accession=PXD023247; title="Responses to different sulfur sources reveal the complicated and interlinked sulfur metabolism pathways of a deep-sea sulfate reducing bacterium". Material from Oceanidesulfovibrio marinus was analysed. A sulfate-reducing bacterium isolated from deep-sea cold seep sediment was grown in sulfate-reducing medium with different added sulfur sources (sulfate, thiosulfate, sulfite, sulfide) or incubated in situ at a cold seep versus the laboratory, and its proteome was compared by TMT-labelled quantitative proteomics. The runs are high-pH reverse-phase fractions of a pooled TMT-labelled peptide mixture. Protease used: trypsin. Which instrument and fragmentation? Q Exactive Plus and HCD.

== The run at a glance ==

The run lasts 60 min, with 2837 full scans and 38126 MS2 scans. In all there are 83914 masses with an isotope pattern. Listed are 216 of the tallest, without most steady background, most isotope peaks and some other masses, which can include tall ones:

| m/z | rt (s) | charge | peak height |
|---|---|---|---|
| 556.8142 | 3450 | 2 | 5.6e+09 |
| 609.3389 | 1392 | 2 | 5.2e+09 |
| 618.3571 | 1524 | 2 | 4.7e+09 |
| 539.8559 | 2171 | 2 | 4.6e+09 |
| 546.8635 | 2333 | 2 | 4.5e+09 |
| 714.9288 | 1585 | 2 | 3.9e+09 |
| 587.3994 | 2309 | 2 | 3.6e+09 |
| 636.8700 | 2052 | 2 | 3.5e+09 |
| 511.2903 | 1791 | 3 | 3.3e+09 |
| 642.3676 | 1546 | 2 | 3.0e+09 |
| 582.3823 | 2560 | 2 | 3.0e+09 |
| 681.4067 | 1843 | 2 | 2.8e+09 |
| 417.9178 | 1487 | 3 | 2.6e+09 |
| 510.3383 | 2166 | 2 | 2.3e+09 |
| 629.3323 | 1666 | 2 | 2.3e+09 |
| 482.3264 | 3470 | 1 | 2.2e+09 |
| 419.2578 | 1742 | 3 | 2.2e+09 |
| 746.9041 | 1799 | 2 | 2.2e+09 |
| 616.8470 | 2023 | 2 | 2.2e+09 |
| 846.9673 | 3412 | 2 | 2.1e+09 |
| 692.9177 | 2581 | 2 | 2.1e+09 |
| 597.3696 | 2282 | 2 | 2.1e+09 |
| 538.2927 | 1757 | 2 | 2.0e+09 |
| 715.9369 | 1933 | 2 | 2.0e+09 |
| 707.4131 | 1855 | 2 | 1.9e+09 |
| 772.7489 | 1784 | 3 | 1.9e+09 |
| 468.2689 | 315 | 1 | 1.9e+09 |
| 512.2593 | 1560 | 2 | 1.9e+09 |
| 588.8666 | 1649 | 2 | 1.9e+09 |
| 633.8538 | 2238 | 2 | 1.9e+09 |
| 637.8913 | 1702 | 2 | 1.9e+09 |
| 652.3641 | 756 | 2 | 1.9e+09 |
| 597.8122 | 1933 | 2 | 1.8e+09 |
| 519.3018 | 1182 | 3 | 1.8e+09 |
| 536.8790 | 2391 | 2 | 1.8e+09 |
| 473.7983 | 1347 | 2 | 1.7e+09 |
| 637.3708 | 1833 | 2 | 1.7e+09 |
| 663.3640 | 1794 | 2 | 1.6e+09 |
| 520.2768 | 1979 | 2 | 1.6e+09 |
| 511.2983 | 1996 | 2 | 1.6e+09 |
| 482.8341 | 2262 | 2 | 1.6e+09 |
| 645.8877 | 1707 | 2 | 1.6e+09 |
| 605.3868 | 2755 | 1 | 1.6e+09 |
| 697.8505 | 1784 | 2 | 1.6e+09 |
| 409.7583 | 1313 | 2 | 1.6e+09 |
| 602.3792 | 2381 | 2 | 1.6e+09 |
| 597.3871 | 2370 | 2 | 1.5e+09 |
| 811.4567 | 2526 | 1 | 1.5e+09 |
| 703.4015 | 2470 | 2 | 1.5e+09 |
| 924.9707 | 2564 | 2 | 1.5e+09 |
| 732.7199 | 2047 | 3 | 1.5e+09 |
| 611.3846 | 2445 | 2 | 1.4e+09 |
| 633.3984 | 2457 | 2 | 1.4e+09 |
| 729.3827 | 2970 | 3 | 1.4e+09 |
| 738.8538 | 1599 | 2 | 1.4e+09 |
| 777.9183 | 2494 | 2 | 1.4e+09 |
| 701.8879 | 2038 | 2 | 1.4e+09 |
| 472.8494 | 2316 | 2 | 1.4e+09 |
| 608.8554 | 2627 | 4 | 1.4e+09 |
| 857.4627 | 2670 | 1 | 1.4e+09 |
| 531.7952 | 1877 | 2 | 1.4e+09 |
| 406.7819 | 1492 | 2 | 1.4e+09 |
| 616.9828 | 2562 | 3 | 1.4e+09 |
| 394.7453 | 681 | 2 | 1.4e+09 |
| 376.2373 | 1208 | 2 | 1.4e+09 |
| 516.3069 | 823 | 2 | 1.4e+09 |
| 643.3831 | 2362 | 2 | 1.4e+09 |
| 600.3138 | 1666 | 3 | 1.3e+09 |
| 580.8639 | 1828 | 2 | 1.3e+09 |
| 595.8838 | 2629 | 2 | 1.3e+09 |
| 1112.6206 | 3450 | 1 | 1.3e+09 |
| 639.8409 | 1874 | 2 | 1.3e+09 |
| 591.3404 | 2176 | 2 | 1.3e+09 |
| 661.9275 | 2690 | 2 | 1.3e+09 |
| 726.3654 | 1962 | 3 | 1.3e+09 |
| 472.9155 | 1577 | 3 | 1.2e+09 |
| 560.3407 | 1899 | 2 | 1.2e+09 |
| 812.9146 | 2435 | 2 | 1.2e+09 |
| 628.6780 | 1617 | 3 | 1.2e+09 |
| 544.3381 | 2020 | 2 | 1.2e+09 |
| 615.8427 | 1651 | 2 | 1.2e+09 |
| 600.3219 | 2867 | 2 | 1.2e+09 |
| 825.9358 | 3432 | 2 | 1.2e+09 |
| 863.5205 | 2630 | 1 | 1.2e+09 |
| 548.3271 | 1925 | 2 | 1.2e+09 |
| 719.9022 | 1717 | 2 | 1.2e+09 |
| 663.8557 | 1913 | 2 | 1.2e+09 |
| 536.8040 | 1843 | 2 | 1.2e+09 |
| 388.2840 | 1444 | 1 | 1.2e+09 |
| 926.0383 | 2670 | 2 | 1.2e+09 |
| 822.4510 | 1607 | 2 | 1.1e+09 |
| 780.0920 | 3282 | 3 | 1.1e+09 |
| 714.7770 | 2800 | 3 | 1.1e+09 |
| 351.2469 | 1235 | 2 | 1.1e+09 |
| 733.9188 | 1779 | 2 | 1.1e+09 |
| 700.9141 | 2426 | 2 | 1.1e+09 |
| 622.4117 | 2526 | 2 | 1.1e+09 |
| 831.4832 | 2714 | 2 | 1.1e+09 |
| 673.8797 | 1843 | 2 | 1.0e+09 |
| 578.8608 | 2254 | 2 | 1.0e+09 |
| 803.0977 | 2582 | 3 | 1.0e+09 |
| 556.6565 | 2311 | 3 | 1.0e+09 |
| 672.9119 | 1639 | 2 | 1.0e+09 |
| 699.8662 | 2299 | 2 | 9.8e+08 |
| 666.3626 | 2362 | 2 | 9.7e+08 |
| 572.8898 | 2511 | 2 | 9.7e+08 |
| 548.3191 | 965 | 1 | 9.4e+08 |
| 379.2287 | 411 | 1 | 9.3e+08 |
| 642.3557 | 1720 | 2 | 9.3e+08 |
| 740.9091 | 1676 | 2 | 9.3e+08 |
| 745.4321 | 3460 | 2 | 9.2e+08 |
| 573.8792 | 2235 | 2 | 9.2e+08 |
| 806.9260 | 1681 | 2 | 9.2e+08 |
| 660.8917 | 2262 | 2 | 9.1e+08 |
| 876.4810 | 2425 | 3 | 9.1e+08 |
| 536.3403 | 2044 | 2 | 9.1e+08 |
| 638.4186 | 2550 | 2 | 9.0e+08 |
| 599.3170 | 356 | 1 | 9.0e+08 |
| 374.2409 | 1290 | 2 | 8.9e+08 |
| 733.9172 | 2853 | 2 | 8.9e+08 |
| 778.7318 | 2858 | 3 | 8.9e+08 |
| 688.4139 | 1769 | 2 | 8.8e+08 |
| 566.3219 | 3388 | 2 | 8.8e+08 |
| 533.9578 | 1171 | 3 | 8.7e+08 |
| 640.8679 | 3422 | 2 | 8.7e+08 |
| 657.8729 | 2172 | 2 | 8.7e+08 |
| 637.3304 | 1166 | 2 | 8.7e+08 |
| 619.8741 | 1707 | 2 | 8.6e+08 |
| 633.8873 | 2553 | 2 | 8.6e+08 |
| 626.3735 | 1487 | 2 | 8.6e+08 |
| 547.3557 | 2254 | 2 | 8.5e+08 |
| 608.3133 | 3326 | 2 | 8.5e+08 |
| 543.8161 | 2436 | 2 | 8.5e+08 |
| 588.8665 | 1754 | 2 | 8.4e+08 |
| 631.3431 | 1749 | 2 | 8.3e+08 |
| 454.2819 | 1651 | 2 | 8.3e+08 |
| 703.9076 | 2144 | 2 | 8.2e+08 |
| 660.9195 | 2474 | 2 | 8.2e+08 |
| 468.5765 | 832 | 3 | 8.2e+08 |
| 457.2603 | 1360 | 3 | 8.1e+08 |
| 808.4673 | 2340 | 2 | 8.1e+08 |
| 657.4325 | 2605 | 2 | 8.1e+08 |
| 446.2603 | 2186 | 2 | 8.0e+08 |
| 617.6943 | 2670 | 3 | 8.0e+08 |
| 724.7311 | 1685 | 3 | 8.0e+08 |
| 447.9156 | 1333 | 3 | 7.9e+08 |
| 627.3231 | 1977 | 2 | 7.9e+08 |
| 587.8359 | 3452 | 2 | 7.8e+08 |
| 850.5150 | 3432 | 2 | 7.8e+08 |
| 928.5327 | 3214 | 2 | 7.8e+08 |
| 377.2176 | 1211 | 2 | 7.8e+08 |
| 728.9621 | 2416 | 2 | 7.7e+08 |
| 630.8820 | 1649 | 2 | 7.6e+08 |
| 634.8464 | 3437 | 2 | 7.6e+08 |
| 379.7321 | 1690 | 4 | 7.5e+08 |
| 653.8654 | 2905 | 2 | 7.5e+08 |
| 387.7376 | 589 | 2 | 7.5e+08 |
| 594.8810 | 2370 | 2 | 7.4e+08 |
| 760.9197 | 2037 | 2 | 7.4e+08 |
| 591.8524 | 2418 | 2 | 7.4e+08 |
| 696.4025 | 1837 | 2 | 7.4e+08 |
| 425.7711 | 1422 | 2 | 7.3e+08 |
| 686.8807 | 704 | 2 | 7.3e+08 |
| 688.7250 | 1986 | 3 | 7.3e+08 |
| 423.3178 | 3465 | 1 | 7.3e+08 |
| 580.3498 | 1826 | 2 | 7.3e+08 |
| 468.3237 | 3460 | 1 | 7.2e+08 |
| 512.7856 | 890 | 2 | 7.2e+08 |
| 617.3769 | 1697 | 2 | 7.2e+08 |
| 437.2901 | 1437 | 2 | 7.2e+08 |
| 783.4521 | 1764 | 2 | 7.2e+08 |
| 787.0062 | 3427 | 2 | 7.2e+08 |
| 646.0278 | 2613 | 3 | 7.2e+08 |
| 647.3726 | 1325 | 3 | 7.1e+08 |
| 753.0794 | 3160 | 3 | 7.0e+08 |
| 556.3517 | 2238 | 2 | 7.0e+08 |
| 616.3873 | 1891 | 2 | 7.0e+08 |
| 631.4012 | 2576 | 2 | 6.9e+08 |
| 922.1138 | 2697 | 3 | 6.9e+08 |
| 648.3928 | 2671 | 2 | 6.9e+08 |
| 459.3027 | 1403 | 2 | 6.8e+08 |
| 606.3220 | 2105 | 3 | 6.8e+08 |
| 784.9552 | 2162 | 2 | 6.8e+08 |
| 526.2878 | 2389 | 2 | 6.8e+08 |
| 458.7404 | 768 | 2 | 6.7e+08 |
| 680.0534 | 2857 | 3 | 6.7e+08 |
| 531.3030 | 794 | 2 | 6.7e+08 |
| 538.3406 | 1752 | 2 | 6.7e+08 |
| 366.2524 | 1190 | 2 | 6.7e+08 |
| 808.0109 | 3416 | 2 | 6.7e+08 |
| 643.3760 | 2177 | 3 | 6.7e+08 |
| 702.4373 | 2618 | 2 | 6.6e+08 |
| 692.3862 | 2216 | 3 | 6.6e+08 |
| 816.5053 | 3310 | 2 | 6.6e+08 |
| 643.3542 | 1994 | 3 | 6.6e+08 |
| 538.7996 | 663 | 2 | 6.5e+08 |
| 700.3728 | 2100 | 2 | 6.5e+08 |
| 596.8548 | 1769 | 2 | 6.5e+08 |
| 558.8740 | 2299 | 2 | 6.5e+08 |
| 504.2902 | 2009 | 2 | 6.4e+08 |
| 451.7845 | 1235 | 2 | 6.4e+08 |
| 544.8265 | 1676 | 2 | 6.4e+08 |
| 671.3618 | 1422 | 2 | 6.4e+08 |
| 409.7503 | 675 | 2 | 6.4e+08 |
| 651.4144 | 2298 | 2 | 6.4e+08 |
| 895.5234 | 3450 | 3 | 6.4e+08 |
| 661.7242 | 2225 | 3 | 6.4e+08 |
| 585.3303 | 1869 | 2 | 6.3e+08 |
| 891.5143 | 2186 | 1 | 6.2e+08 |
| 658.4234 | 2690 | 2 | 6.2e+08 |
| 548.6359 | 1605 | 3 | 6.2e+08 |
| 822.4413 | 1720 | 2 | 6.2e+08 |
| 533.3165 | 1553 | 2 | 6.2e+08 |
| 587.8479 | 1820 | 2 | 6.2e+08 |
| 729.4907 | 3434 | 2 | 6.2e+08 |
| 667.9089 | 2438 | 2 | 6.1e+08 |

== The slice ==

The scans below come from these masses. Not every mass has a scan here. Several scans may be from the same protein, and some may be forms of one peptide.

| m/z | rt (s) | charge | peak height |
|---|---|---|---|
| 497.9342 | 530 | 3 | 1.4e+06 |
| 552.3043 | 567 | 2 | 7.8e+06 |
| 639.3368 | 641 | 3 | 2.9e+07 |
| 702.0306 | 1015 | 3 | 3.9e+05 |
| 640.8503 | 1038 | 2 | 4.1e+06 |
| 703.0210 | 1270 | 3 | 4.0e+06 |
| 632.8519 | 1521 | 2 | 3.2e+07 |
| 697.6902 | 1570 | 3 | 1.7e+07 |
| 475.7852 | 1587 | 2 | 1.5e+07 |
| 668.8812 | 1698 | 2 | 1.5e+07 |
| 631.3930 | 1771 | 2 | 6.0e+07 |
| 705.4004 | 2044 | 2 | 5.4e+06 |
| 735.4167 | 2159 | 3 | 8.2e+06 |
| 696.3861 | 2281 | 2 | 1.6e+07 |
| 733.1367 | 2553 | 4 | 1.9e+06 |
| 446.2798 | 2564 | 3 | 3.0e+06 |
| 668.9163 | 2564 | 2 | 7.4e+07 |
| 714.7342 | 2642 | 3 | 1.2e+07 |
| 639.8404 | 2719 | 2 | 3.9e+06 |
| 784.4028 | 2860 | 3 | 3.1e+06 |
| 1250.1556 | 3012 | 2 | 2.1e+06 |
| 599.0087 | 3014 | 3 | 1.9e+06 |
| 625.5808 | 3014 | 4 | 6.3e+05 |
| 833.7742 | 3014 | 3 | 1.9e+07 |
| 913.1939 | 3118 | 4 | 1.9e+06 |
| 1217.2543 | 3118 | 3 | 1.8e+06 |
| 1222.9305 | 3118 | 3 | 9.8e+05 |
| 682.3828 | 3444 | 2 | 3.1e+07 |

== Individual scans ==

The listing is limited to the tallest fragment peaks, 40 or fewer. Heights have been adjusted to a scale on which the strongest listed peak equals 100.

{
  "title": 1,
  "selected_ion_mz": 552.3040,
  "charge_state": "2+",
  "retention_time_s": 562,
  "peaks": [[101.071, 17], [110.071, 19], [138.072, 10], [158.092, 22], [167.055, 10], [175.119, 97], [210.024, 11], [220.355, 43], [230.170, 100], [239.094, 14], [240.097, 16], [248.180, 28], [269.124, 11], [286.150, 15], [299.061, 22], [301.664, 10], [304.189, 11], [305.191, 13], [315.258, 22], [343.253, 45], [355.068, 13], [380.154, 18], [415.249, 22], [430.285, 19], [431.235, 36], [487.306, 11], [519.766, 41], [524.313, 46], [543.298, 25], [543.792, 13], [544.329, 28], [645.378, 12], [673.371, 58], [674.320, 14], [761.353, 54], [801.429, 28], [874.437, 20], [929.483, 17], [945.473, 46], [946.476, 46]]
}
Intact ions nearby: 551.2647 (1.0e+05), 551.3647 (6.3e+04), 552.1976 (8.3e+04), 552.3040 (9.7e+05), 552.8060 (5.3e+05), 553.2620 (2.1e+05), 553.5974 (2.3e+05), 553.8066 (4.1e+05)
Proposed peptide: [TMT6plex]-LSGGEQQR (confidence 99%)
Source protein: Cell division ATP-binding protein FtsE (DQK91_04035, A0A6P1ZNH4)
What each peak is: 175.119: y1 | 431.235: y3 | 674.320: y6 | 761.353: y7 | 343.253: b1 | 430.285: b2 | 487.306: b3 | 544.329: b4 | 673.371: b5 | 801.429: b6 | 929.483: b7 | 158.092: y1-NH3 | 286.150: y2-NH3 | 315.258: a1 | 645.378: a5 | 543.298: parent-H2O++ | 543.792: parent-NH3++ | 101.071: Imm-Q | 230.170: tag ion

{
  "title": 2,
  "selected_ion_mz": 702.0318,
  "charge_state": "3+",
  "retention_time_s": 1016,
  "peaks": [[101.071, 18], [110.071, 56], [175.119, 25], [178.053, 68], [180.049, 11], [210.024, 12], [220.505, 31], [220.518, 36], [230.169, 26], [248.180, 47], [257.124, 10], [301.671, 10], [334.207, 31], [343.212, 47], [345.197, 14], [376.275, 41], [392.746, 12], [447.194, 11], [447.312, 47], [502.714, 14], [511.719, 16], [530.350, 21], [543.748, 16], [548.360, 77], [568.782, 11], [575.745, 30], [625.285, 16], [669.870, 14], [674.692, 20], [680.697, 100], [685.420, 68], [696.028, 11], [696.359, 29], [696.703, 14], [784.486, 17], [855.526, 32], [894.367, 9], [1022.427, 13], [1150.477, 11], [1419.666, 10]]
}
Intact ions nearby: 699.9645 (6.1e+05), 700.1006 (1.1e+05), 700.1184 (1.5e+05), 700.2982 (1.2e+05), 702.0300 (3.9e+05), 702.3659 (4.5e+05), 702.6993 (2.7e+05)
Proposed peptide: unidentified

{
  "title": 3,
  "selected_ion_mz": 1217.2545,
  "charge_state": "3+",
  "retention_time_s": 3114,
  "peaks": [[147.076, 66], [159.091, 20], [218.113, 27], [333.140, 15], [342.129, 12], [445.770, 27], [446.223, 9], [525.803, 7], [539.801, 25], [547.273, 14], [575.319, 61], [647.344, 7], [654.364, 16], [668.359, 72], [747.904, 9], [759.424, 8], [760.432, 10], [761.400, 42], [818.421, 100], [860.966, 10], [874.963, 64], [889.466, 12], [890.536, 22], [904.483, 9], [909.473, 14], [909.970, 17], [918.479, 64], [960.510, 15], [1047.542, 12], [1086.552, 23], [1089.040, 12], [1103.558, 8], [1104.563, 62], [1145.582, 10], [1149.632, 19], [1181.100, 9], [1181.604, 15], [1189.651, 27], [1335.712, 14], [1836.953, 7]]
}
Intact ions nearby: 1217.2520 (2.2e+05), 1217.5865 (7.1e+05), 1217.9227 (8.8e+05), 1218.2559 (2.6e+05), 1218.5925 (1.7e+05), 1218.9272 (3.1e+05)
Proposed peptide: [TMT6plex]-K[TMT6plex]TSDGMAWWNLSPEDLAQEQQDNTIDAQ (confidence 99%)
Source protein: Uncharacterized protein (DQK91_06460, A0A6P1ZJQ5)
What each peak is: 147.076: y1 | 218.113: y2 | 333.140: y3 | 446.223: y4 | 547.273: y5 | 890.536: b4 | 445.770: b4++ | 539.801: b6++ | 1149.632: b7 | 575.319: b7++ | 1335.712: b8 | 668.359: b8++ | 761.400: b9++ | 818.421: b10++ | 874.963: b11++ | 918.479: b12++ | 1089.040: b15++ | 1145.582: b16++ | 1181.100: b17++ | 909.473: b12-H2O++ | 909.970: b12-NH3++ | 342.129: int PED | 159.091: Imm-W | 1181.604: b17++ M+1

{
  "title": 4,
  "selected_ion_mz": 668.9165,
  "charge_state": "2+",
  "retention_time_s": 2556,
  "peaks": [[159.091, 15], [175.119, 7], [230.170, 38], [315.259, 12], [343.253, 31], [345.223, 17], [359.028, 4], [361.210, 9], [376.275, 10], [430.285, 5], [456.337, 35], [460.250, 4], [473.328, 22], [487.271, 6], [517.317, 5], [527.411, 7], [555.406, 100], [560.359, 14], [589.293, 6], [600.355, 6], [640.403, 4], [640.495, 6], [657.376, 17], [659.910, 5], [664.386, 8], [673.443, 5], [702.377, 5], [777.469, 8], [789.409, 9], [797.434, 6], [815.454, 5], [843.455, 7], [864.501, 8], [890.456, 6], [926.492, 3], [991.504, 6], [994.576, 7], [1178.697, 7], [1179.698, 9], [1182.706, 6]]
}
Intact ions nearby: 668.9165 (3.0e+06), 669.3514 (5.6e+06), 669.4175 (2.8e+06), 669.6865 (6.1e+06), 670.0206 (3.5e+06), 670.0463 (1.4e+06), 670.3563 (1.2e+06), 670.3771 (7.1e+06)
Proposed peptide: [TMT6plex]-LSSFISPK[TMT6plex] (confidence 99%)
Source protein: Motility protein A (DQK91_13270, A0A6P1ZEQ7)
What each peak is: 376.275: y1 | 473.328: y2 | 560.359: y3 | 673.443: y4 | 994.576: y7 | 343.253: b1 | 430.285: b2 | 517.317: b3 | 664.386: b4 | 777.469: b5 | 864.501: b6 | 315.259: a1 | 659.910: parent-H2O++ | 230.170: tag ion
Probably mixed in: [TMT6plex]-QELGWTATTSLEDGIR/3 at m/z 669.35, with 175.119: y1 | 345.223: y3 | 460.250: y4 | 487.271: b2 | 589.293: y5 | 600.355: b3 | 657.376: b4 | 702.377: y6 | 789.409: y7 | 843.455: b5 | 890.456: y8 | 991.504: y9

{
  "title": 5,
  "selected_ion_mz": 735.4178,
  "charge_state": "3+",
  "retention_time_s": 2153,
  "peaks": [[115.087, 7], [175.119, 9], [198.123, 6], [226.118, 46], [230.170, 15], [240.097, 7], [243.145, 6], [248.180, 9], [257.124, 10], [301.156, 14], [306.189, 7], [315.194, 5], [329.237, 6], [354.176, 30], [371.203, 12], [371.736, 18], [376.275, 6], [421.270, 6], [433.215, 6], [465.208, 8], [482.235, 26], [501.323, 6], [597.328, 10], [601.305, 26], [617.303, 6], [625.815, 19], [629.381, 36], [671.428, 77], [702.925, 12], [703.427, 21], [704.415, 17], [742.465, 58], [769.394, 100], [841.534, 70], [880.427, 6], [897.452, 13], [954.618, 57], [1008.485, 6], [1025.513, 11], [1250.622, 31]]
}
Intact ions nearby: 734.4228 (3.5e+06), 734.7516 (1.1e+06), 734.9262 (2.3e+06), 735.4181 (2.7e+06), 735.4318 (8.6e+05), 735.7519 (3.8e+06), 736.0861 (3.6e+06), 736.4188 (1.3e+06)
Proposed peptide: [TMT6plex]-VATQLVLPQQQPAPAGGGSR (confidence 99%)
Source protein: Efflux RND transporter periplasmic adaptor subunit (E8L03_09785, A0ABX6NF06)
What each peak is: 175.119: y1 | 433.215: y5 | 601.305: y7 | 301.156: y7++ | 769.394: y9 | 897.452: y10 | 1025.513: y11 | 1250.622: y13 | 625.815: y13++ | 329.237: b1 | 501.323: b3 | 629.381: b4 | 742.465: b5 | 841.534: b6 | 954.618: b7 | 880.427: y10-NH3 | 1008.485: y11-NH3 | 617.303: y13-NH3++ | 198.123: int PQ-CO | 226.118: int PQ | 257.124: int QQ | 354.176: int PQQ | 482.235: int PQQQ | 230.170: tag ion

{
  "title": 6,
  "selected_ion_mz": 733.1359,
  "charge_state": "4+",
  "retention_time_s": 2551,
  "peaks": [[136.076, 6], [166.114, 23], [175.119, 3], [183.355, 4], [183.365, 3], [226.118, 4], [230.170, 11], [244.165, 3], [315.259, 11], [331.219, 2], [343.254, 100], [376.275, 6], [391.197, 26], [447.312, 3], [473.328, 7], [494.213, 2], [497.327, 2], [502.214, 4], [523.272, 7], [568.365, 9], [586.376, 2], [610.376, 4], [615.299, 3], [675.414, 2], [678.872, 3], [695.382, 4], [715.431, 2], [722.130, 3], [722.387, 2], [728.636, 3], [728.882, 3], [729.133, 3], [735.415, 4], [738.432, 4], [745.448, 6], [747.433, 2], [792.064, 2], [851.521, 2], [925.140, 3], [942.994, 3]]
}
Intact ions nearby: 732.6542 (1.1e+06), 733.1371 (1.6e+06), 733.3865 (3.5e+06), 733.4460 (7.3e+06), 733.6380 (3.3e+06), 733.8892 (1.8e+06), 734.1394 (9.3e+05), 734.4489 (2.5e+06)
Proposed peptide: [TMT6plex]-LVDRDTLENAIQTADTAQAEVDRR (confidence 90%)
Source protein: Efflux RND transporter periplasmic adaptor subunit (E8L03_09785, A0ABX6NF06)
What each peak is: 175.119: y1 | 331.219: y2 | 166.114: y2++ | 523.272: y9++ | 343.254: b1 | 678.872: b10++ | 735.415: b11++ | 942.994: b15++ | 315.259: a1 | 728.636: parent-H2O++++ | 728.882: parent-NH3++++ | 230.170: tag ion | 729.133: parent-NH3++++ M+1

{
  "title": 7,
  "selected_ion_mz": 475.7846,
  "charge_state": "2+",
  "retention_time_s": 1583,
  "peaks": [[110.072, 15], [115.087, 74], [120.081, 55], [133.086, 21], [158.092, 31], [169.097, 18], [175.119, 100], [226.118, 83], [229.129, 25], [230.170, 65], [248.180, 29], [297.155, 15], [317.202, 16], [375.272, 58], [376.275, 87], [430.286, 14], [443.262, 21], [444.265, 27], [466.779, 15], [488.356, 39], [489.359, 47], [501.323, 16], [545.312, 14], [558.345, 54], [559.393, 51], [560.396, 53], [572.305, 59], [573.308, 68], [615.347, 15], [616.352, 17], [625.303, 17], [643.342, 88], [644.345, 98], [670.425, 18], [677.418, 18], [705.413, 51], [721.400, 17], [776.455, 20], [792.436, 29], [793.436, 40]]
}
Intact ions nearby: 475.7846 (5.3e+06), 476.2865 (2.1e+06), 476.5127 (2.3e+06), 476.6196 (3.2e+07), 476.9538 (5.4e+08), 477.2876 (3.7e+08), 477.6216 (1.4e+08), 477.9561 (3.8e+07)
Proposed peptide: [TMT6plex]-SLAGFAR (confidence 80%); or [TMT6plex]-SIAGFAR (confidence 20%)
These differ only by I and L, which have the same mass.
Source protein: FdhD protein (E8L03_11305, A0ABX6NIN5)
What each peak is (top candidate): 175.119: y1 | 317.202: b1 | 430.286: b2 | 501.323: b3 | 558.345: b4 | 705.413: b5 | 776.455: b6 | 158.092: y1-NH3 | 229.129: y2-NH3 | 677.418: a5 | 466.779: parent-H2O++ | 120.081: Imm-F | 230.170: tag ion

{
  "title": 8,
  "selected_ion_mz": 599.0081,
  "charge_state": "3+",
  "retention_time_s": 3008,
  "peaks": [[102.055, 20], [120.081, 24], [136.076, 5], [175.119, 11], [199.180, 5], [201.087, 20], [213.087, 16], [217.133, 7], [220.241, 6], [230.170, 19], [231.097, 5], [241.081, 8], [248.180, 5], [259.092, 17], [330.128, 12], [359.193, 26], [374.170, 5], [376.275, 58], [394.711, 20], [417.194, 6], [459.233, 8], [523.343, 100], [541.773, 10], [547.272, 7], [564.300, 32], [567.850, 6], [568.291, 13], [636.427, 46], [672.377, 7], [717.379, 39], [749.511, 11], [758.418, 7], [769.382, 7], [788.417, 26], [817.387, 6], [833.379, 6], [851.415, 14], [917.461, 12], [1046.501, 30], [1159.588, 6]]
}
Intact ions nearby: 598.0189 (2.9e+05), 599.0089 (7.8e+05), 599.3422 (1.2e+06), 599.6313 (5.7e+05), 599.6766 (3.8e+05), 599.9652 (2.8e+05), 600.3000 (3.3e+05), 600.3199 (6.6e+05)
Proposed peptide: unidentified

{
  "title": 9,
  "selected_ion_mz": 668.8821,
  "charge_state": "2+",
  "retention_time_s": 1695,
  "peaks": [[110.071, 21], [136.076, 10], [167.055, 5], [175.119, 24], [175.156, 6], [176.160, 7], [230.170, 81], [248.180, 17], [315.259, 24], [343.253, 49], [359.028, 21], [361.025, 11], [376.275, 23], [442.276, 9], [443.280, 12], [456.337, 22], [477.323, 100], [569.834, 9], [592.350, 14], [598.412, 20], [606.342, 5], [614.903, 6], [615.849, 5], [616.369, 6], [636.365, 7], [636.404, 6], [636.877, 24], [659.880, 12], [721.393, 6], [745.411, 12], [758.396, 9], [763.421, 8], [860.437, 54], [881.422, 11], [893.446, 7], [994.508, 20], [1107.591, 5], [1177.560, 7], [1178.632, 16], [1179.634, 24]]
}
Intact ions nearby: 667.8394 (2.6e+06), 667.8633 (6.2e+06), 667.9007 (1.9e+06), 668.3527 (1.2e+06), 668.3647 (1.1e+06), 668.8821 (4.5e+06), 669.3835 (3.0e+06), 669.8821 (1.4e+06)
Proposed peptide: [TMT6plex]-ILC[Carbamidomethyl]EN[Deamidated]TK[TMT6plex] (confidence 99%)
Source protein: Uncharacterized protein (DQK91_06460, A0A6P1ZJQ5)
What each peak is: 376.275: y1 | 477.323: y2 | 592.350: y3 | 721.393: y4 | 881.422: y5 | 994.508: y6 | 343.253: b1 | 456.337: b2 | 616.369: b3 | 745.411: b4 | 860.437: b5 | 315.259: a1 | 659.880: parent-H2O++ | 230.170: tag ion

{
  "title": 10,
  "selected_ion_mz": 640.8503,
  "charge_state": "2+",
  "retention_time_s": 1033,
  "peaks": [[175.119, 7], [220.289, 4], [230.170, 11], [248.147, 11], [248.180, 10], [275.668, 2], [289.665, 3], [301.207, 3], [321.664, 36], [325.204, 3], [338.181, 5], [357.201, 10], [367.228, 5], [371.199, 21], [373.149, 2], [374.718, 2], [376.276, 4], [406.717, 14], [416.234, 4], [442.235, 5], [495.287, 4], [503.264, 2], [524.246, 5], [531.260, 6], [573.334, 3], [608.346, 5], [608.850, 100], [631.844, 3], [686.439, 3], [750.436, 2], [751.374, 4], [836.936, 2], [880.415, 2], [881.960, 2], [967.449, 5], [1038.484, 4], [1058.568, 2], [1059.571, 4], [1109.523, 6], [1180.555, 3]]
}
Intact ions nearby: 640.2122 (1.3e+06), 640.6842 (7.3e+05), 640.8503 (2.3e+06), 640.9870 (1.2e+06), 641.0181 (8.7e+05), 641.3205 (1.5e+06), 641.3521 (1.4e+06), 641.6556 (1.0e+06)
Proposed peptide: [TMT6plex]-ADDM[Oxidation]NLK[TMT6plex] (confidence 40%)
Source protein: Uncharacterized protein (DQK91_06460, A0A6P1ZJQ5), if the peptide is right
What each peak is: 376.276: y1 | 750.436: y4 | 301.207: b1 | 416.234: b2 | 531.260: b3 | 686.439: y4-CH4SO | 503.264: a3 | 608.850: parent-CH4SO++ | 631.844: parent-H2O++ | 230.170: tag ion

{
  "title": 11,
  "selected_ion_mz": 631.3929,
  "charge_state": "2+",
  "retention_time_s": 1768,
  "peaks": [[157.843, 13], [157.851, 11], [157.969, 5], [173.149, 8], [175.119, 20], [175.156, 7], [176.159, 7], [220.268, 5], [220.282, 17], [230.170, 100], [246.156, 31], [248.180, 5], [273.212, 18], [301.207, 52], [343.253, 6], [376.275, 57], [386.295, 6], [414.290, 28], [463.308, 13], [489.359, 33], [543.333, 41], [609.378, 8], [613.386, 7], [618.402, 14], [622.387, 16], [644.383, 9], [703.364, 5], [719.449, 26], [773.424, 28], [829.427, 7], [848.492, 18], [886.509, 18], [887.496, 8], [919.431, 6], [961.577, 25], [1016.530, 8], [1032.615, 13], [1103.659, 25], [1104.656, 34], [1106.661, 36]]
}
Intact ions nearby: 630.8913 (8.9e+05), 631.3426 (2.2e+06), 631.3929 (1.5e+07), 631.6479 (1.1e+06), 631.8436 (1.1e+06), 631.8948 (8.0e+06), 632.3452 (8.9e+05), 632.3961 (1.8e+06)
Proposed peptide: [TMT6plex]-ALETEIK[TMT6plex] (confidence 99%)
Source protein: CYTH domain-containing protein (E8L03_04775, A0ABX6NCF6)
What each peak is: 376.275: y1 | 489.359: y2 | 618.402: y3 | 719.449: y4 | 848.492: y5 | 961.577: y6 | 301.207: b1 | 414.290: b2 | 543.333: b3 | 644.383: b4 | 773.424: b5 | 886.509: b6 | 273.212: a1 | 386.295: a2 | 622.387: parent-H2O++ | 230.170: tag ion

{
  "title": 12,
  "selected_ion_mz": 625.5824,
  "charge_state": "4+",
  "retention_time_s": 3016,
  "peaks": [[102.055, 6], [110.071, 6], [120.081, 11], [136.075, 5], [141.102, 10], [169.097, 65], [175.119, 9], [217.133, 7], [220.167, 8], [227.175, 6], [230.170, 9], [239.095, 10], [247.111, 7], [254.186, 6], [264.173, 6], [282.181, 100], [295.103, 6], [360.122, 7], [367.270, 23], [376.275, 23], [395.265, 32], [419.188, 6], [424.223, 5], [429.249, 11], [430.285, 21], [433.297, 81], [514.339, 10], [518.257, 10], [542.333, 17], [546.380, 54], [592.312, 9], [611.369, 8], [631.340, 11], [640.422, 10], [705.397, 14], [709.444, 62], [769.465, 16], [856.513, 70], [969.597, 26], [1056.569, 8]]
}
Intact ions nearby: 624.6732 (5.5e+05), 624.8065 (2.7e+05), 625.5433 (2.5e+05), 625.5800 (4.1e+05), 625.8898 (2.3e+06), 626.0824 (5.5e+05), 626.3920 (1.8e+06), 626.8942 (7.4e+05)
Proposed peptide: [TMT6plex]-TVPIEPFPDM[Oxidation]APGTGIIVEDR (confidence 90%)
Source protein: Uncharacterized protein (DQK91_06460, A0A6P1ZJQ5)
What each peak is: 175.119: y1 | 419.188: y3 | 518.257: y4 | 631.340: y5 | 1056.569: y10 | 430.285: b2 | 640.422: b4 | 769.465: b5 | 102.055: Imm-E | 120.081: Imm-F | 230.170: tag ion

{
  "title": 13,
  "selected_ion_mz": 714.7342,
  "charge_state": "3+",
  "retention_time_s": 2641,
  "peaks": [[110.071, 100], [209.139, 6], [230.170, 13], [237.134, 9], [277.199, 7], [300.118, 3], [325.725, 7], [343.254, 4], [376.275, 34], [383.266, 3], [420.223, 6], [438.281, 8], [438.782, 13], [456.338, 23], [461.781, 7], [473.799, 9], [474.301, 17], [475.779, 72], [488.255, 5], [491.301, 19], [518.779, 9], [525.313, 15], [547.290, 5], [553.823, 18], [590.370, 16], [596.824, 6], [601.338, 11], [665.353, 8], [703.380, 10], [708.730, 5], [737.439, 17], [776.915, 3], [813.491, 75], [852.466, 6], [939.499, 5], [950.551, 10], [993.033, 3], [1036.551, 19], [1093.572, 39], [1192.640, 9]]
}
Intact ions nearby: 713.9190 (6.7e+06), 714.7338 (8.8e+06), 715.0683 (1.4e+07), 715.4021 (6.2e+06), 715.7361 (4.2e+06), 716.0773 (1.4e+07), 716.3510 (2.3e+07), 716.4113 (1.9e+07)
Proposed peptide: [TMT6plex]-EEILVHVGPSDFVDK[TMT6plex] (confidence 99%)
Source protein: Uncharacterized protein (DQK91_06460, A0A6P1ZJQ5)
What each peak is: 376.275: y1 | 491.301: y2 | 590.370: y3 | 737.439: y4 | 852.466: y5 | 939.499: y6 | 1036.551: y7 | 518.779: y7++ | 1093.572: y8 | 547.290: y8++ | 1192.640: y9 | 596.824: y9++ | 665.353: y10++ | 488.255: b2 | 601.338: b3 | 813.491: b5 | 950.551: b6 | 475.779: b6++ | 525.313: b7++ | 553.823: b8++ | 703.380: b11++ | 776.915: b12++ | 708.730: parent-H2O+++ | 209.139: int VH-CO | 237.134: int VH | 300.118: int PSD | 110.071: Imm-H | 230.170: tag ion

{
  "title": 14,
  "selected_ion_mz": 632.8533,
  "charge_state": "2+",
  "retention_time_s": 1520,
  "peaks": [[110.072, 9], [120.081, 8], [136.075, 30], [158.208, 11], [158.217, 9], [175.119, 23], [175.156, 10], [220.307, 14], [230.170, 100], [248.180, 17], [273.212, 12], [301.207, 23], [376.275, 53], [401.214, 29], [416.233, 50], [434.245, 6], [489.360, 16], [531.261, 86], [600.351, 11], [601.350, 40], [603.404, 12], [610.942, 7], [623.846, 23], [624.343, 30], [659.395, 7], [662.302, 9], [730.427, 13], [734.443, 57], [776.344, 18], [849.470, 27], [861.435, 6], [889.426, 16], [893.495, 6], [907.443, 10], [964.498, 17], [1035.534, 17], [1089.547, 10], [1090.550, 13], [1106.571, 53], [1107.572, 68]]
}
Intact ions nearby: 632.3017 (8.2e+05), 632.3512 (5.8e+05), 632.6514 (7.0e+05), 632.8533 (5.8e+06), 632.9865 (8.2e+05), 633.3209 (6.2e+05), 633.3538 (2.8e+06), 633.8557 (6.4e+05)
Proposed peptide: [TMT6plex]-ADDMNLK[TMT6plex] (confidence 99%)
Source protein: Uncharacterized protein (DQK91_06460, A0A6P1ZJQ5)
What each peak is: 376.275: y1 | 489.360: y2 | 603.404: y3 | 734.443: y4 | 849.470: y5 | 964.498: y6 | 301.207: b1 | 416.233: b2 | 531.261: b3 | 662.302: b4 | 776.344: b5 | 889.426: b6 | 273.212: a1 | 861.435: a6 | 623.846: parent-H2O++ | 624.343: parent-NH3++ | 230.170: tag ion

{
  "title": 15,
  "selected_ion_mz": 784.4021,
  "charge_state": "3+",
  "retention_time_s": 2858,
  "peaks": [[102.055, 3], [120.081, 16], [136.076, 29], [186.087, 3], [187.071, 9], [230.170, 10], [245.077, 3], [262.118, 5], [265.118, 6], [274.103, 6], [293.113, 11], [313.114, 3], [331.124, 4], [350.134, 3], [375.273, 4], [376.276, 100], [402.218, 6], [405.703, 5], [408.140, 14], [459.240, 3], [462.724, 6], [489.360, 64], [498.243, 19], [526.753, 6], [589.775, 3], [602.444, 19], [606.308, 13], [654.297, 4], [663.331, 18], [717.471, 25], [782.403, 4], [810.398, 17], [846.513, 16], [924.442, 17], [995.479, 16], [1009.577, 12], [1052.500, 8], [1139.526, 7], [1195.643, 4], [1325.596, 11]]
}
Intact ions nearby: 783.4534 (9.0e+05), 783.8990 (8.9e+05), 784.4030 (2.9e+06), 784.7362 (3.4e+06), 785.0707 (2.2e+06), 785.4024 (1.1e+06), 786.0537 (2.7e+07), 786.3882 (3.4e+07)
Proposed peptide: not identified

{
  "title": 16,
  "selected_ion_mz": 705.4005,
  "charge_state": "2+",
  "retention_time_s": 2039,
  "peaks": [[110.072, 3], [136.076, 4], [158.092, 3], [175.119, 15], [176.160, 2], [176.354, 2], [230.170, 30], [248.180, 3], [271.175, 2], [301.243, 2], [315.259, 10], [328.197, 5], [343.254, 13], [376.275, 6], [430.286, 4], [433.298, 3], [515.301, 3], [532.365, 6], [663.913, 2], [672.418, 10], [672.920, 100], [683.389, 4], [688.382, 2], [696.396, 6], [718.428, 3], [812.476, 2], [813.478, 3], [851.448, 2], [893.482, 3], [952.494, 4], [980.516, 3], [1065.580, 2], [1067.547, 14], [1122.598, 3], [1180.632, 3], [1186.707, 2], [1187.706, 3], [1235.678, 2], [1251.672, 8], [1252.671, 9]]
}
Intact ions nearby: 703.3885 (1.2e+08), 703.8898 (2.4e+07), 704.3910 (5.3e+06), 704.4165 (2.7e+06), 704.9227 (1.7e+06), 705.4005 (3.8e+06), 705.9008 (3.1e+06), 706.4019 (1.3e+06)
Proposed peptide: [TMT6plex]-ISSGGGYTLGLR (confidence 99%)
Source protein: IclR family transcriptional regulator (DQK91_15270, A0A6P1ZGS5)
What each peak is: 175.119: y1 | 893.482: y9 | 980.516: y10 | 1067.547: y11 | 343.254: b1 | 430.286: b2 | 688.382: b6 | 851.448: b7 | 952.494: b8 | 1065.580: b9 | 1122.598: b10 | 1235.678: b11 | 158.092: y1-NH3 | 271.175: y2-NH3 | 328.197: y3-NH3 | 315.259: a1 | 696.396: parent-H2O++ | 136.076: Imm-Y | 230.170: tag ion

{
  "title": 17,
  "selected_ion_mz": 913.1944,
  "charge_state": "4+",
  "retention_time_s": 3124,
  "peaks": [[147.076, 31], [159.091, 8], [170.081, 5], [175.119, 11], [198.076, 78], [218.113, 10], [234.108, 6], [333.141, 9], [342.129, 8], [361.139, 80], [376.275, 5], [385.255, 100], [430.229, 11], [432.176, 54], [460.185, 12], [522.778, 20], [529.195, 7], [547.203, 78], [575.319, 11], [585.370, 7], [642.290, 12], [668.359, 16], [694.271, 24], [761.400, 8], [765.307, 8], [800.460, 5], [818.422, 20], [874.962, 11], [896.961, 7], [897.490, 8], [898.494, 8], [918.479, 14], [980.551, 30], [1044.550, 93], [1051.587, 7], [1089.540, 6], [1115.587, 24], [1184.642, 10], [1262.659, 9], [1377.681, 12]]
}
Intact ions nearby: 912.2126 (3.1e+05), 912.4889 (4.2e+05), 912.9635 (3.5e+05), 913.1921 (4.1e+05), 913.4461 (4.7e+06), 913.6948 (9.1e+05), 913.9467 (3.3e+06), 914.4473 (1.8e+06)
Same neutral mass as scan 3, in a different charge state and at about the same time. The peaks in common include that scan's b8++, b9++, b10++, b11++, b12++, y1, y2 and y3.
Proposed peptide: [TMT6plex]-K[TMT6plex]TSDGMAWWNLSPEDLAQEQQDNTIDAQ (confidence 90%)
Source protein: Uncharacterized protein (DQK91_06460, A0A6P1ZJQ5)
What each peak is: 147.076: y1 | 218.113: y2 | 333.141: y3 | 575.319: b7++ | 668.359: b8++ | 761.400: b9++ | 818.422: b10++ | 874.962: b11++ | 918.479: b12++ | 159.091: Imm-W

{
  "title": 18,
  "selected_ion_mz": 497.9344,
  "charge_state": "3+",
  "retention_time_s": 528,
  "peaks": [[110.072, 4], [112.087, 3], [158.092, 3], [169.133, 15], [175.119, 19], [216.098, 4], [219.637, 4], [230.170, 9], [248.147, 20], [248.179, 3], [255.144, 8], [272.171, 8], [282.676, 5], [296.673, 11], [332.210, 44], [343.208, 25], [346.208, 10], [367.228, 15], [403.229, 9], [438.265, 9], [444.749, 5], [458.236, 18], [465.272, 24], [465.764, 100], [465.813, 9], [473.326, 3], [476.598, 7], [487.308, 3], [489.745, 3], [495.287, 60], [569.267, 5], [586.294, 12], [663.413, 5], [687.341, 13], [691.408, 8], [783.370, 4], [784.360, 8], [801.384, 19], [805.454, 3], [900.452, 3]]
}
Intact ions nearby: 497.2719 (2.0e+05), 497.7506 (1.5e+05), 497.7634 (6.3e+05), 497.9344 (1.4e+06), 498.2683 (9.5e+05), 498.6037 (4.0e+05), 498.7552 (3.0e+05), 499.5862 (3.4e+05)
Proposed peptide: [TMT6plex]-HAGPVNTQDAPR (confidence 99%)
Source protein: FdhD protein (E8L03_11305, A0ABX6NIN5)
What each peak is: 175.119: y1 | 272.171: y2 | 343.208: y3 | 458.236: y4 | 586.294: y5 | 687.341: y6 | 801.384: y7 | 900.452: y8 | 367.228: b1 | 438.265: b2 | 219.637: b2++ | 495.287: b3 | 248.147: b3++ | 296.673: b4++ | 691.408: b5 | 346.208: b5++ | 805.454: b6 | 403.229: b6++ | 158.092: y1-NH3 | 255.144: y2-NH3 | 569.267: y5-NH3 | 783.370: y7-H2O | 784.360: y7-NH3 | 444.749: b7-H2O++ | 663.413: a5 | 216.098: int NT | 110.072: Imm-H | 112.087: Imm-R-NH3 | 230.170: tag ion

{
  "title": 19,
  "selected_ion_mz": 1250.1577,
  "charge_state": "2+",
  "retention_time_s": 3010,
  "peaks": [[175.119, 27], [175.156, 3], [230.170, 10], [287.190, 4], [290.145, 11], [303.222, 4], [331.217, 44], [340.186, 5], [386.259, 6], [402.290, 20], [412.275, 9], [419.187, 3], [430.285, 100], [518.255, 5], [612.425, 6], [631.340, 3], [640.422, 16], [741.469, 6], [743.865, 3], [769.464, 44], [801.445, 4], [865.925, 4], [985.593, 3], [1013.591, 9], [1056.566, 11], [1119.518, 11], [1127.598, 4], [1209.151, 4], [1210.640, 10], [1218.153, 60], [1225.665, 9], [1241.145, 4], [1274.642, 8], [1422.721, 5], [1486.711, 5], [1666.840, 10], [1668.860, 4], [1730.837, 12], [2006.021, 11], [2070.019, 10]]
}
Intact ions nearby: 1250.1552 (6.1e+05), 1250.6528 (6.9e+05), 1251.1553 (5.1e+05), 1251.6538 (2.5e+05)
Same neutral mass as scan 12, in a different charge state and at about the same time. The peaks in common include that scan's b2, b4, b5, y1, y3, y4, y5 and y10.
Proposed peptide: [TMT6plex]-TVPIEPFPDM[Oxidation]APGTGIIVEDR (confidence 99%)
Source protein: Uncharacterized protein (DQK91_06460, A0A6P1ZJQ5)
What each peak is: 175.119: y1 | 290.145: y2 | 419.187: y3 | 518.255: y4 | 631.340: y5 | 801.445: y7 | 1056.566: y10 | 1127.598: y11 | 1274.642: y12 | 1486.711: y14 | 743.865: y14++ | 1730.837: y16 | 865.925: y16++ | 2070.019: y19 | 331.217: b1 | 430.285: b2 | 640.422: b4 | 769.464: b5 | 1013.591: b7 | 1225.665: b9 | 1210.640: y12-CH4SO | 1422.721: y14-CH4SO | 1666.840: y16-CH4SO | 2006.021: y19-CH4SO | 412.275: b2-H2O | 303.222: a1 | 402.290: a2 | 612.425: a4 | 741.469: a5 | 985.593: a7 | 1218.153: parent-CH4SO++ | 1241.145: parent-H2O++ | 340.186: int PIE | 230.170: tag ion

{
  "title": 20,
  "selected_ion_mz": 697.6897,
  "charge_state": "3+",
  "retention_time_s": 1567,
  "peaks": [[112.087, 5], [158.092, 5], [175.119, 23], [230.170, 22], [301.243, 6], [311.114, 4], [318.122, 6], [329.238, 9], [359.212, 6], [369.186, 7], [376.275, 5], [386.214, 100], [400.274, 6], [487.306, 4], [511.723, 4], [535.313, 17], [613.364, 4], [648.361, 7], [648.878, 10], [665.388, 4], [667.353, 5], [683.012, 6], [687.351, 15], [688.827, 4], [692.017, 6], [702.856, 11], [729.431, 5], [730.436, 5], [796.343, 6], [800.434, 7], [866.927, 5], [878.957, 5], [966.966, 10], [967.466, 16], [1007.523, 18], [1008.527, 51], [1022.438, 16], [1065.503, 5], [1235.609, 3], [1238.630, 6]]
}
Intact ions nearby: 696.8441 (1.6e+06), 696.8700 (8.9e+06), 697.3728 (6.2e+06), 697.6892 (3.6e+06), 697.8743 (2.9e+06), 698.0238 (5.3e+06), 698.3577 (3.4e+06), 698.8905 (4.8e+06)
Proposed peptide: [TMT6plex]-EQAELLRPEMTTQC[Carbamidomethyl]R (confidence 99%)
Source protein: Efflux RND transporter periplasmic adaptor subunit (E8L03_09785, A0ABX6NF06)
What each peak is: 175.119: y1 | 796.343: y6 | 1022.438: y8 | 511.723: y8++ | 702.856: y11++ | 866.927: y14++ | 359.212: b1 | 687.351: b4 | 800.434: b5 | 535.313: b7++ | 648.361: b9++ | 878.957: b13++ | 158.092: y1-NH3 | 318.122: y2-NH3 | 692.017: parent-NH3+++ | 112.087: Imm-R-NH3 | 230.170: tag ion
Probably mixed in: [TMT6plex]-VASIEYDPNR/2 at m/z 696.87, with 386.214: y3 | 400.274: b2 | 487.306: b3 | 729.431: b5 | 1007.523: b7

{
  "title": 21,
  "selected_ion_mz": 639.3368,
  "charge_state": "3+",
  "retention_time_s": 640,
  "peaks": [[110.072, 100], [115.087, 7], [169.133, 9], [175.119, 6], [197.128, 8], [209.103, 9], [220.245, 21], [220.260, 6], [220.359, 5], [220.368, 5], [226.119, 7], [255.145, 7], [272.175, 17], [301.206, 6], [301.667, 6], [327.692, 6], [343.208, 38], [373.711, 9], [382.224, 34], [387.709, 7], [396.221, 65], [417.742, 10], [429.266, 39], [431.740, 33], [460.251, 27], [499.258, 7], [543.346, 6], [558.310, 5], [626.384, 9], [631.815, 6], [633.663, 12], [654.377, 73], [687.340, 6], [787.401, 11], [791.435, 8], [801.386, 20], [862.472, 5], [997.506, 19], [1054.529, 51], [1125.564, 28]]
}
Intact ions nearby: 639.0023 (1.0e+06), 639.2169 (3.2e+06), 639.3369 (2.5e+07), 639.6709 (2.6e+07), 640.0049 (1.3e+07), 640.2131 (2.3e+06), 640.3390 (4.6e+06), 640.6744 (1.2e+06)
Against scan 18, the neutral mass is about 424.21 Da heavier. Shared peaks include that scan's y1, y2, y3, y6 and y7. Shifted by that mass, divided by the ion's charge: that scan's b1 to 791.435 (b5 here), b2 to 862.472 (b6 here), b2++ to 431.740 (b6++ here), b3++ to 460.251 (b7++ here), b5++ to 558.310 (b9++ here).
Proposed peptide: [TMT6plex]-AQPQHAGPVNTQDAPR (confidence 99%)
Source protein: FdhD protein (E8L03_11305, A0ABX6NIN5)
What each peak is: 175.119: y1 | 272.175: y2 | 343.208: y3 | 687.340: y6 | 801.386: y7 | 997.506: y9 | 499.258: y9++ | 1054.529: y10 | 1125.564: y11 | 631.815: y12++ | 301.206: b1 | 429.266: b2 | 654.377: b4 | 791.435: b5 | 396.221: b5++ | 862.472: b6 | 431.740: b6++ | 460.251: b7++ | 558.310: b9++ | 787.401: b13++ | 255.145: y2-NH3 | 387.709: b5-NH3++ | 626.384: a4 | 633.663: parent-NH3+++ | 169.133: int PV-CO | 197.128: int PV | 209.103: int HA | 226.119: int QP | 110.072: Imm-H

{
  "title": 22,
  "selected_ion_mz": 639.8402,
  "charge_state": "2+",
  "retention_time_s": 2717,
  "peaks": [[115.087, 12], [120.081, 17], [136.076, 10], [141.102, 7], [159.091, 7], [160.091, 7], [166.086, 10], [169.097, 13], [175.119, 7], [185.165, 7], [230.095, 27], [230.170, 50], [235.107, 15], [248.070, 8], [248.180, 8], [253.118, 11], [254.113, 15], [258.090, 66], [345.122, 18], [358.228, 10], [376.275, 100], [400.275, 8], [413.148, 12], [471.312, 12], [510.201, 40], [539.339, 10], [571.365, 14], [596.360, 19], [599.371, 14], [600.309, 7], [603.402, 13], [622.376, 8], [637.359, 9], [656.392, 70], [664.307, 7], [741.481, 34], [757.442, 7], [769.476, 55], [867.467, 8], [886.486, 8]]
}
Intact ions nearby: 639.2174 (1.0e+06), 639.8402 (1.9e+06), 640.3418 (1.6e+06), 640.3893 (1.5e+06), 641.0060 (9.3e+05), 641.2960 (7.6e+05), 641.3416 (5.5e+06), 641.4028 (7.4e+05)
Proposed peptide: [TMT6plex]-GAIQGLPC[Carbamidomethyl]SF (confidence 99%)
Source protein: MarR family transcriptional regulator (E8L03_18875, A0ABX6NMK1)
What each peak is: 166.086: y1 | 253.118: y2 | 413.148: y3 | 510.201: y4 | 358.228: b2 | 471.312: b3 | 599.371: b4 | 656.392: b5 | 769.476: b6 | 235.107: y2-H2O | 741.481: a6 | 345.122: int PC[Carbamidomethyl]S | 120.081: Imm-F | 230.170: tag ion

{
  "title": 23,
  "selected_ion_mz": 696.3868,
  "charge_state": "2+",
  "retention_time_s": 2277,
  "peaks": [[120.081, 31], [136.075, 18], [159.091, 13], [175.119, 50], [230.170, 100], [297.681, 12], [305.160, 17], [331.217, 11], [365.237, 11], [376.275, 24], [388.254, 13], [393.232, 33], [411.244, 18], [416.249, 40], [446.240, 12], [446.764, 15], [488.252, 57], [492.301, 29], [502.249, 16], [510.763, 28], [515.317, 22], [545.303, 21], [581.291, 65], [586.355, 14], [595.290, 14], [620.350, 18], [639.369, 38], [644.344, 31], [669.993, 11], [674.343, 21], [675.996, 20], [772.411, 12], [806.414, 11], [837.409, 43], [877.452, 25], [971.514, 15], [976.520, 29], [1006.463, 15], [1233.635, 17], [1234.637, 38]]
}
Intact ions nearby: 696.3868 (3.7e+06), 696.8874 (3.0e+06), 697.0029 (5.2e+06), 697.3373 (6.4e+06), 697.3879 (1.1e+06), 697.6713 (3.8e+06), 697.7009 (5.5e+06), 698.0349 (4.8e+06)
Proposed peptide: [TMT6plex]-WVAGEQAVFR (confidence 99%)
Source protein: Efflux RND transporter periplasmic adaptor subunit (E8L03_09785, A0ABX6NF06)
What each peak is: 175.119: y1 | 620.350: y5 | 806.414: y7 | 877.452: y8 | 976.520: y9 | 416.249: b1 | 515.317: b2 | 586.355: b3 | 772.411: b5 | 971.514: b7 | 305.160: y2-NH3 | 388.254: a1 | 446.240: int QAVF | 120.081: Imm-F | 159.091: Imm-W | 230.170: tag ion

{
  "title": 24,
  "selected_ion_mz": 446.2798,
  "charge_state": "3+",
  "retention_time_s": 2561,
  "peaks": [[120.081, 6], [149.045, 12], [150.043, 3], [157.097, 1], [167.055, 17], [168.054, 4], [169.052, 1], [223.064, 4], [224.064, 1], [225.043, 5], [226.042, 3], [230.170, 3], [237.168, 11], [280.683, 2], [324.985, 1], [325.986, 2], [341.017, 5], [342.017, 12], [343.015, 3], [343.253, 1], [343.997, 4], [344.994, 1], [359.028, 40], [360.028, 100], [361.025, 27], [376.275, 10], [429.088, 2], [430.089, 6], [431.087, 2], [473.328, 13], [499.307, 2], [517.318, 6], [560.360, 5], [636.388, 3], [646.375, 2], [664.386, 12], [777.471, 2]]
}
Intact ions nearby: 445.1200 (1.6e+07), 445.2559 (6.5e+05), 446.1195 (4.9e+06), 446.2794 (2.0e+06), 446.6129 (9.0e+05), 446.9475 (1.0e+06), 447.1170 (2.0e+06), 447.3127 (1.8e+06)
Same neutral mass as scan 4, at another charge and at about the same time. Shared peaks include scan 4's b1, b3, b4, b5, y1, y2 and y3.
Proposed peptide: [TMT6plex]-LSSFISPK[TMT6plex] (confidence 99%)
Source protein: Motility protein A (DQK91_13270, A0A6P1ZEQ7)
What each peak is: 376.275: y1 | 473.328: y2 | 237.168: y2++ | 560.360: y3 | 280.683: y3++ | 343.253: b1 | 517.318: b3 | 664.386: b4 | 777.471: b5 | 499.307: b3-H2O | 646.375: b4-H2O | 636.388: a4 | 120.081: Imm-F | 230.170: tag ion

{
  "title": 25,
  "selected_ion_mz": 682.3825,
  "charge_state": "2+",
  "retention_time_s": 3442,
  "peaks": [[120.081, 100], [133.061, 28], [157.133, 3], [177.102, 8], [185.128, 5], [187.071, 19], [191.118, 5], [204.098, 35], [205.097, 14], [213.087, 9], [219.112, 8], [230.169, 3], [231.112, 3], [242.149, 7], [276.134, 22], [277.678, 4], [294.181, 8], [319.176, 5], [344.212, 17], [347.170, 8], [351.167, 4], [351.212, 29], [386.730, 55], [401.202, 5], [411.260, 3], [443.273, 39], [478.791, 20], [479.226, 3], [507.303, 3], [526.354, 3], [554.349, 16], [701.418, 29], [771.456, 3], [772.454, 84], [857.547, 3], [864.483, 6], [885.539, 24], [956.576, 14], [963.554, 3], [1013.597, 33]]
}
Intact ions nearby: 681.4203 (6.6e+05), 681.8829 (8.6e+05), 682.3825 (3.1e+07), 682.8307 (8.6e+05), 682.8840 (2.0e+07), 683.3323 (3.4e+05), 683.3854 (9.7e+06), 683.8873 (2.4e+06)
Proposed peptide: unassigned

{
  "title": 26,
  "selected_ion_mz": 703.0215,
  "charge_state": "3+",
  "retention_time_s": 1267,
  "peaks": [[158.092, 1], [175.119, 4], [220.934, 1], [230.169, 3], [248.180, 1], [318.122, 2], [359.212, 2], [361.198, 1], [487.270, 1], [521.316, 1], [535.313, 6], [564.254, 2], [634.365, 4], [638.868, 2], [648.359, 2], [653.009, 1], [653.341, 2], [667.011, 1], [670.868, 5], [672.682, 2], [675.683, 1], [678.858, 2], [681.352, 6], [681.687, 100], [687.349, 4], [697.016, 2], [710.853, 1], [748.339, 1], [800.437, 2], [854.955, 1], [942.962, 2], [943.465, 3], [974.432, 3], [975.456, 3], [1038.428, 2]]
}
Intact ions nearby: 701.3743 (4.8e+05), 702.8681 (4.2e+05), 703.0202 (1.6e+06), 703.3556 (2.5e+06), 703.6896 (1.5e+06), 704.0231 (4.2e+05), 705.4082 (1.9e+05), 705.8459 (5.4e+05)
Relative to scan 20, the neutral mass is about 16.00 Da heavier. Recurring here: scan 20's b1, b4, b5, b7++, b9++ and y1. Moved by the same mass, divided by the ion's charge: that scan's y8 to 1038.428, y11++ to 710.853.
Proposed peptide: [TMT6plex]-EQAELLRPEM[Oxidation]TTQC[Carbamidomethyl]R (confidence 99%)
Source protein: Efflux RND transporter periplasmic adaptor subunit (E8L03_09785, A0ABX6NF06)
What each peak is: 175.119: y1 | 564.254: y4 | 1038.428: y8 | 710.853: y11++ | 359.212: b1 | 487.270: b2 | 687.349: b4 | 800.437: b5 | 535.313: b7++ | 648.359: b9++ | 158.092: y1-NH3 | 318.122: y2-NH3 | 748.339: y6-CH4SO | 974.432: y8-CH4SO | 678.858: y11-CH4SO++ | 681.687: parent-CH4SO+++ | 697.016: parent-H2O+++ | 230.169: tag ion

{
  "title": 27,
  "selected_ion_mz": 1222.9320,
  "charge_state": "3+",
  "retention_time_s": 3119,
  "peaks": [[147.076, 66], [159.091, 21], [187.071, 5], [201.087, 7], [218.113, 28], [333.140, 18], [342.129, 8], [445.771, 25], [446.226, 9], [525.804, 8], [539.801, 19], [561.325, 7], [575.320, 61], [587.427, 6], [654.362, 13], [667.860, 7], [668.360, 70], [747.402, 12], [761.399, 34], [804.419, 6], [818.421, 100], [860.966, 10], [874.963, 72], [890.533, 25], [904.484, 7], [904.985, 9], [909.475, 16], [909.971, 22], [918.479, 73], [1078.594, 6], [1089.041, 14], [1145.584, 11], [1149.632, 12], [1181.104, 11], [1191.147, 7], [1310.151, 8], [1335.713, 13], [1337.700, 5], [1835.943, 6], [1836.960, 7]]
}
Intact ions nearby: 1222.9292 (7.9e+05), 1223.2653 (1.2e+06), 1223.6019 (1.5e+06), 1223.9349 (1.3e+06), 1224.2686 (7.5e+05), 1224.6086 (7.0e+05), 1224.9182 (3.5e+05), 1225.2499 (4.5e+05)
Proposed peptide: [TMT6plex]-K[TMT6plex]TSDGMAWWNLSP[Oxidation]EDLAQEQQDNTIDAQ at M+1 (confidence 90%)
Source protein: Uncharacterized protein (DQK91_06460, A0A6P1ZJQ5)
What each peak is: 147.076: y1 | 218.113: y2 | 333.140: y3 | 446.226: y4 | 587.427: b1 | 890.533: b4 | 445.771: b4++ | 1078.594: b6 | 539.801: b6++ | 1149.632: b7 | 575.320: b7++ | 1335.713: b8 | 668.360: b8++ | 761.399: b9++ | 818.421: b10++ | 874.963: b11++ | 1835.943: b12 | 918.479: b12++ | 201.087: y2-NH3 | 909.475: b12-H2O++ | 909.971: b12-NH3++ | 187.071: int DA | 159.091: Imm-W | 1836.960: b12 M+1

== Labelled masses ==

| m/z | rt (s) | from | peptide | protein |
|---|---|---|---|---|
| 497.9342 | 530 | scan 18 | [TMT6plex]-HAGPVNTQDAPR | FdhD protein (A0ABX6NIN5) |
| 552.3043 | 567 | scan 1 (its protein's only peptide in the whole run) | [TMT6plex]-LSGGEQQR | Cell division ATP-binding protein FtsE (A0A6P1ZNH4) (rests on one peptide) |
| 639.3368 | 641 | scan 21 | [TMT6plex]-AQPQHAGPVNTQDAPR | FdhD protein (A0ABX6NIN5) |
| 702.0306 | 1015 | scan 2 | no label | - |
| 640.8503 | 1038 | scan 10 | [TMT6plex]-ADDM[Oxidation]NLK[TMT6plex] (only a guess) | Uncharacterized protein (A0A6P1ZJQ5), if the peptide is right |
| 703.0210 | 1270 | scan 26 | [TMT6plex]-EQAELLRPEM[Oxidation]TTQC[Carbamidomethyl]R | Efflux RND transporter periplasmic adaptor subunit (A0ABX6NF06) |
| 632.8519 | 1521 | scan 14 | [TMT6plex]-ADDMNLK[TMT6plex] | Uncharacterized protein (A0A6P1ZJQ5) |
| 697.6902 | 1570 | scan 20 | [TMT6plex]-EQAELLRPEMTTQC[Carbamidomethyl]R | Efflux RND transporter periplasmic adaptor subunit (A0ABX6NF06) |
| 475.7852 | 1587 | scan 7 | [TMT6plex]-SLAGFAR (I or L uncertain) | FdhD protein (A0ABX6NIN5) |
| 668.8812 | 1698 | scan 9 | [TMT6plex]-ILC[Carbamidomethyl]EN[Deamidated]TK[TMT6plex] | Uncharacterized protein (A0A6P1ZJQ5) |
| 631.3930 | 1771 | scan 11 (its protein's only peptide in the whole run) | [TMT6plex]-ALETEIK[TMT6plex] | CYTH domain-containing protein (A0ABX6NCF6) (rests on one peptide) |
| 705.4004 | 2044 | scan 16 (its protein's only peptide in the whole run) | [TMT6plex]-ISSGGGYTLGLR | IclR family transcriptional regulator (A0A6P1ZGS5) (rests on one peptide) |
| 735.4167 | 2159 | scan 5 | [TMT6plex]-VATQLVLPQQQPAPAGGGSR | Efflux RND transporter periplasmic adaptor subunit (A0ABX6NF06) |
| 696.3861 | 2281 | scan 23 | [TMT6plex]-WVAGEQAVFR | Efflux RND transporter periplasmic adaptor subunit (A0ABX6NF06) |
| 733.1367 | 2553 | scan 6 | [TMT6plex]-LVDRDTLENAIQTADTAQAEVDRR | Efflux RND transporter periplasmic adaptor subunit (A0ABX6NF06) |
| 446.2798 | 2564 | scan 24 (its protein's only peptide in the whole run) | [TMT6plex]-LSSFISPK[TMT6plex] | Motility protein A (A0A6P1ZEQ7) (rests on one peptide) |
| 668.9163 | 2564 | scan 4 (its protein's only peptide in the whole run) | [TMT6plex]-LSSFISPK[TMT6plex] | Motility protein A (A0A6P1ZEQ7) (rests on one peptide) |
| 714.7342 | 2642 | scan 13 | [TMT6plex]-EEILVHVGPSDFVDK[TMT6plex] | Uncharacterized protein (A0A6P1ZJQ5) |
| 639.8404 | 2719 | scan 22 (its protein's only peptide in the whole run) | [TMT6plex]-GAIQGLPC[Carbamidomethyl]SF | MarR family transcriptional regulator (A0ABX6NMK1) (rests on one peptide) |
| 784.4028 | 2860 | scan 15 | no label | - |
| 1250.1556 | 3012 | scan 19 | [TMT6plex]-TVPIEPFPDM[Oxidation]APGTGIIVEDR | Uncharacterized protein (A0A6P1ZJQ5) |
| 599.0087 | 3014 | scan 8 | no label | - |
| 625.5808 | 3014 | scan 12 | [TMT6plex]-TVPIEPFPDM[Oxidation]APGTGIIVEDR | Uncharacterized protein (A0A6P1ZJQ5) |
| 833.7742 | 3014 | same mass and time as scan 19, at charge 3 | [TMT6plex]-TVPIEPFPDM[Oxidation]APGTGIIVEDR | Uncharacterized protein (A0A6P1ZJQ5) |
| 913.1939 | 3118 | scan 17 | [TMT6plex]-K[TMT6plex]TSDGMAWWNLSPEDLAQEQQDNTIDAQ | Uncharacterized protein (A0A6P1ZJQ5) |
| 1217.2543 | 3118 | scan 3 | [TMT6plex]-K[TMT6plex]TSDGMAWWNLSPEDLAQEQQDNTIDAQ | Uncharacterized protein (A0A6P1ZJQ5) |
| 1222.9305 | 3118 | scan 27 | [TMT6plex]-K[TMT6plex]TSDGMAWWNLSP[Oxidation]EDLAQEQQDNTIDAQ at M+1 | Uncharacterized protein (A0A6P1ZJQ5) |
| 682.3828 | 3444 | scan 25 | no label | - |

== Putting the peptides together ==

- Scans 3, 9, 12, 13, 14, 17, 19 and 27: 5 peptides of Uncharacterized protein (DQK91_06460, A0A6P1ZJQ5). These scans cover residues 25-31, 58-78, 82-96, 127-133 and 139-166 of its 166 residues. Scan 10 may belong here too.
- Scans 5, 6, 20, 23 and 26: 4 peptides of Efflux RND transporter periplasmic adaptor subunit (E8L03_09785, A0ABX6NF06). These scans cover residues 132-155, 269-283, 302-311 and 352-371 of its 371 residues.
- Scans 7, 18 and 21: 3 peptides of FdhD protein (E8L03_11305, A0ABX6NIN5). These scans cover residues 2-17 and 237-243 of its 262 residues.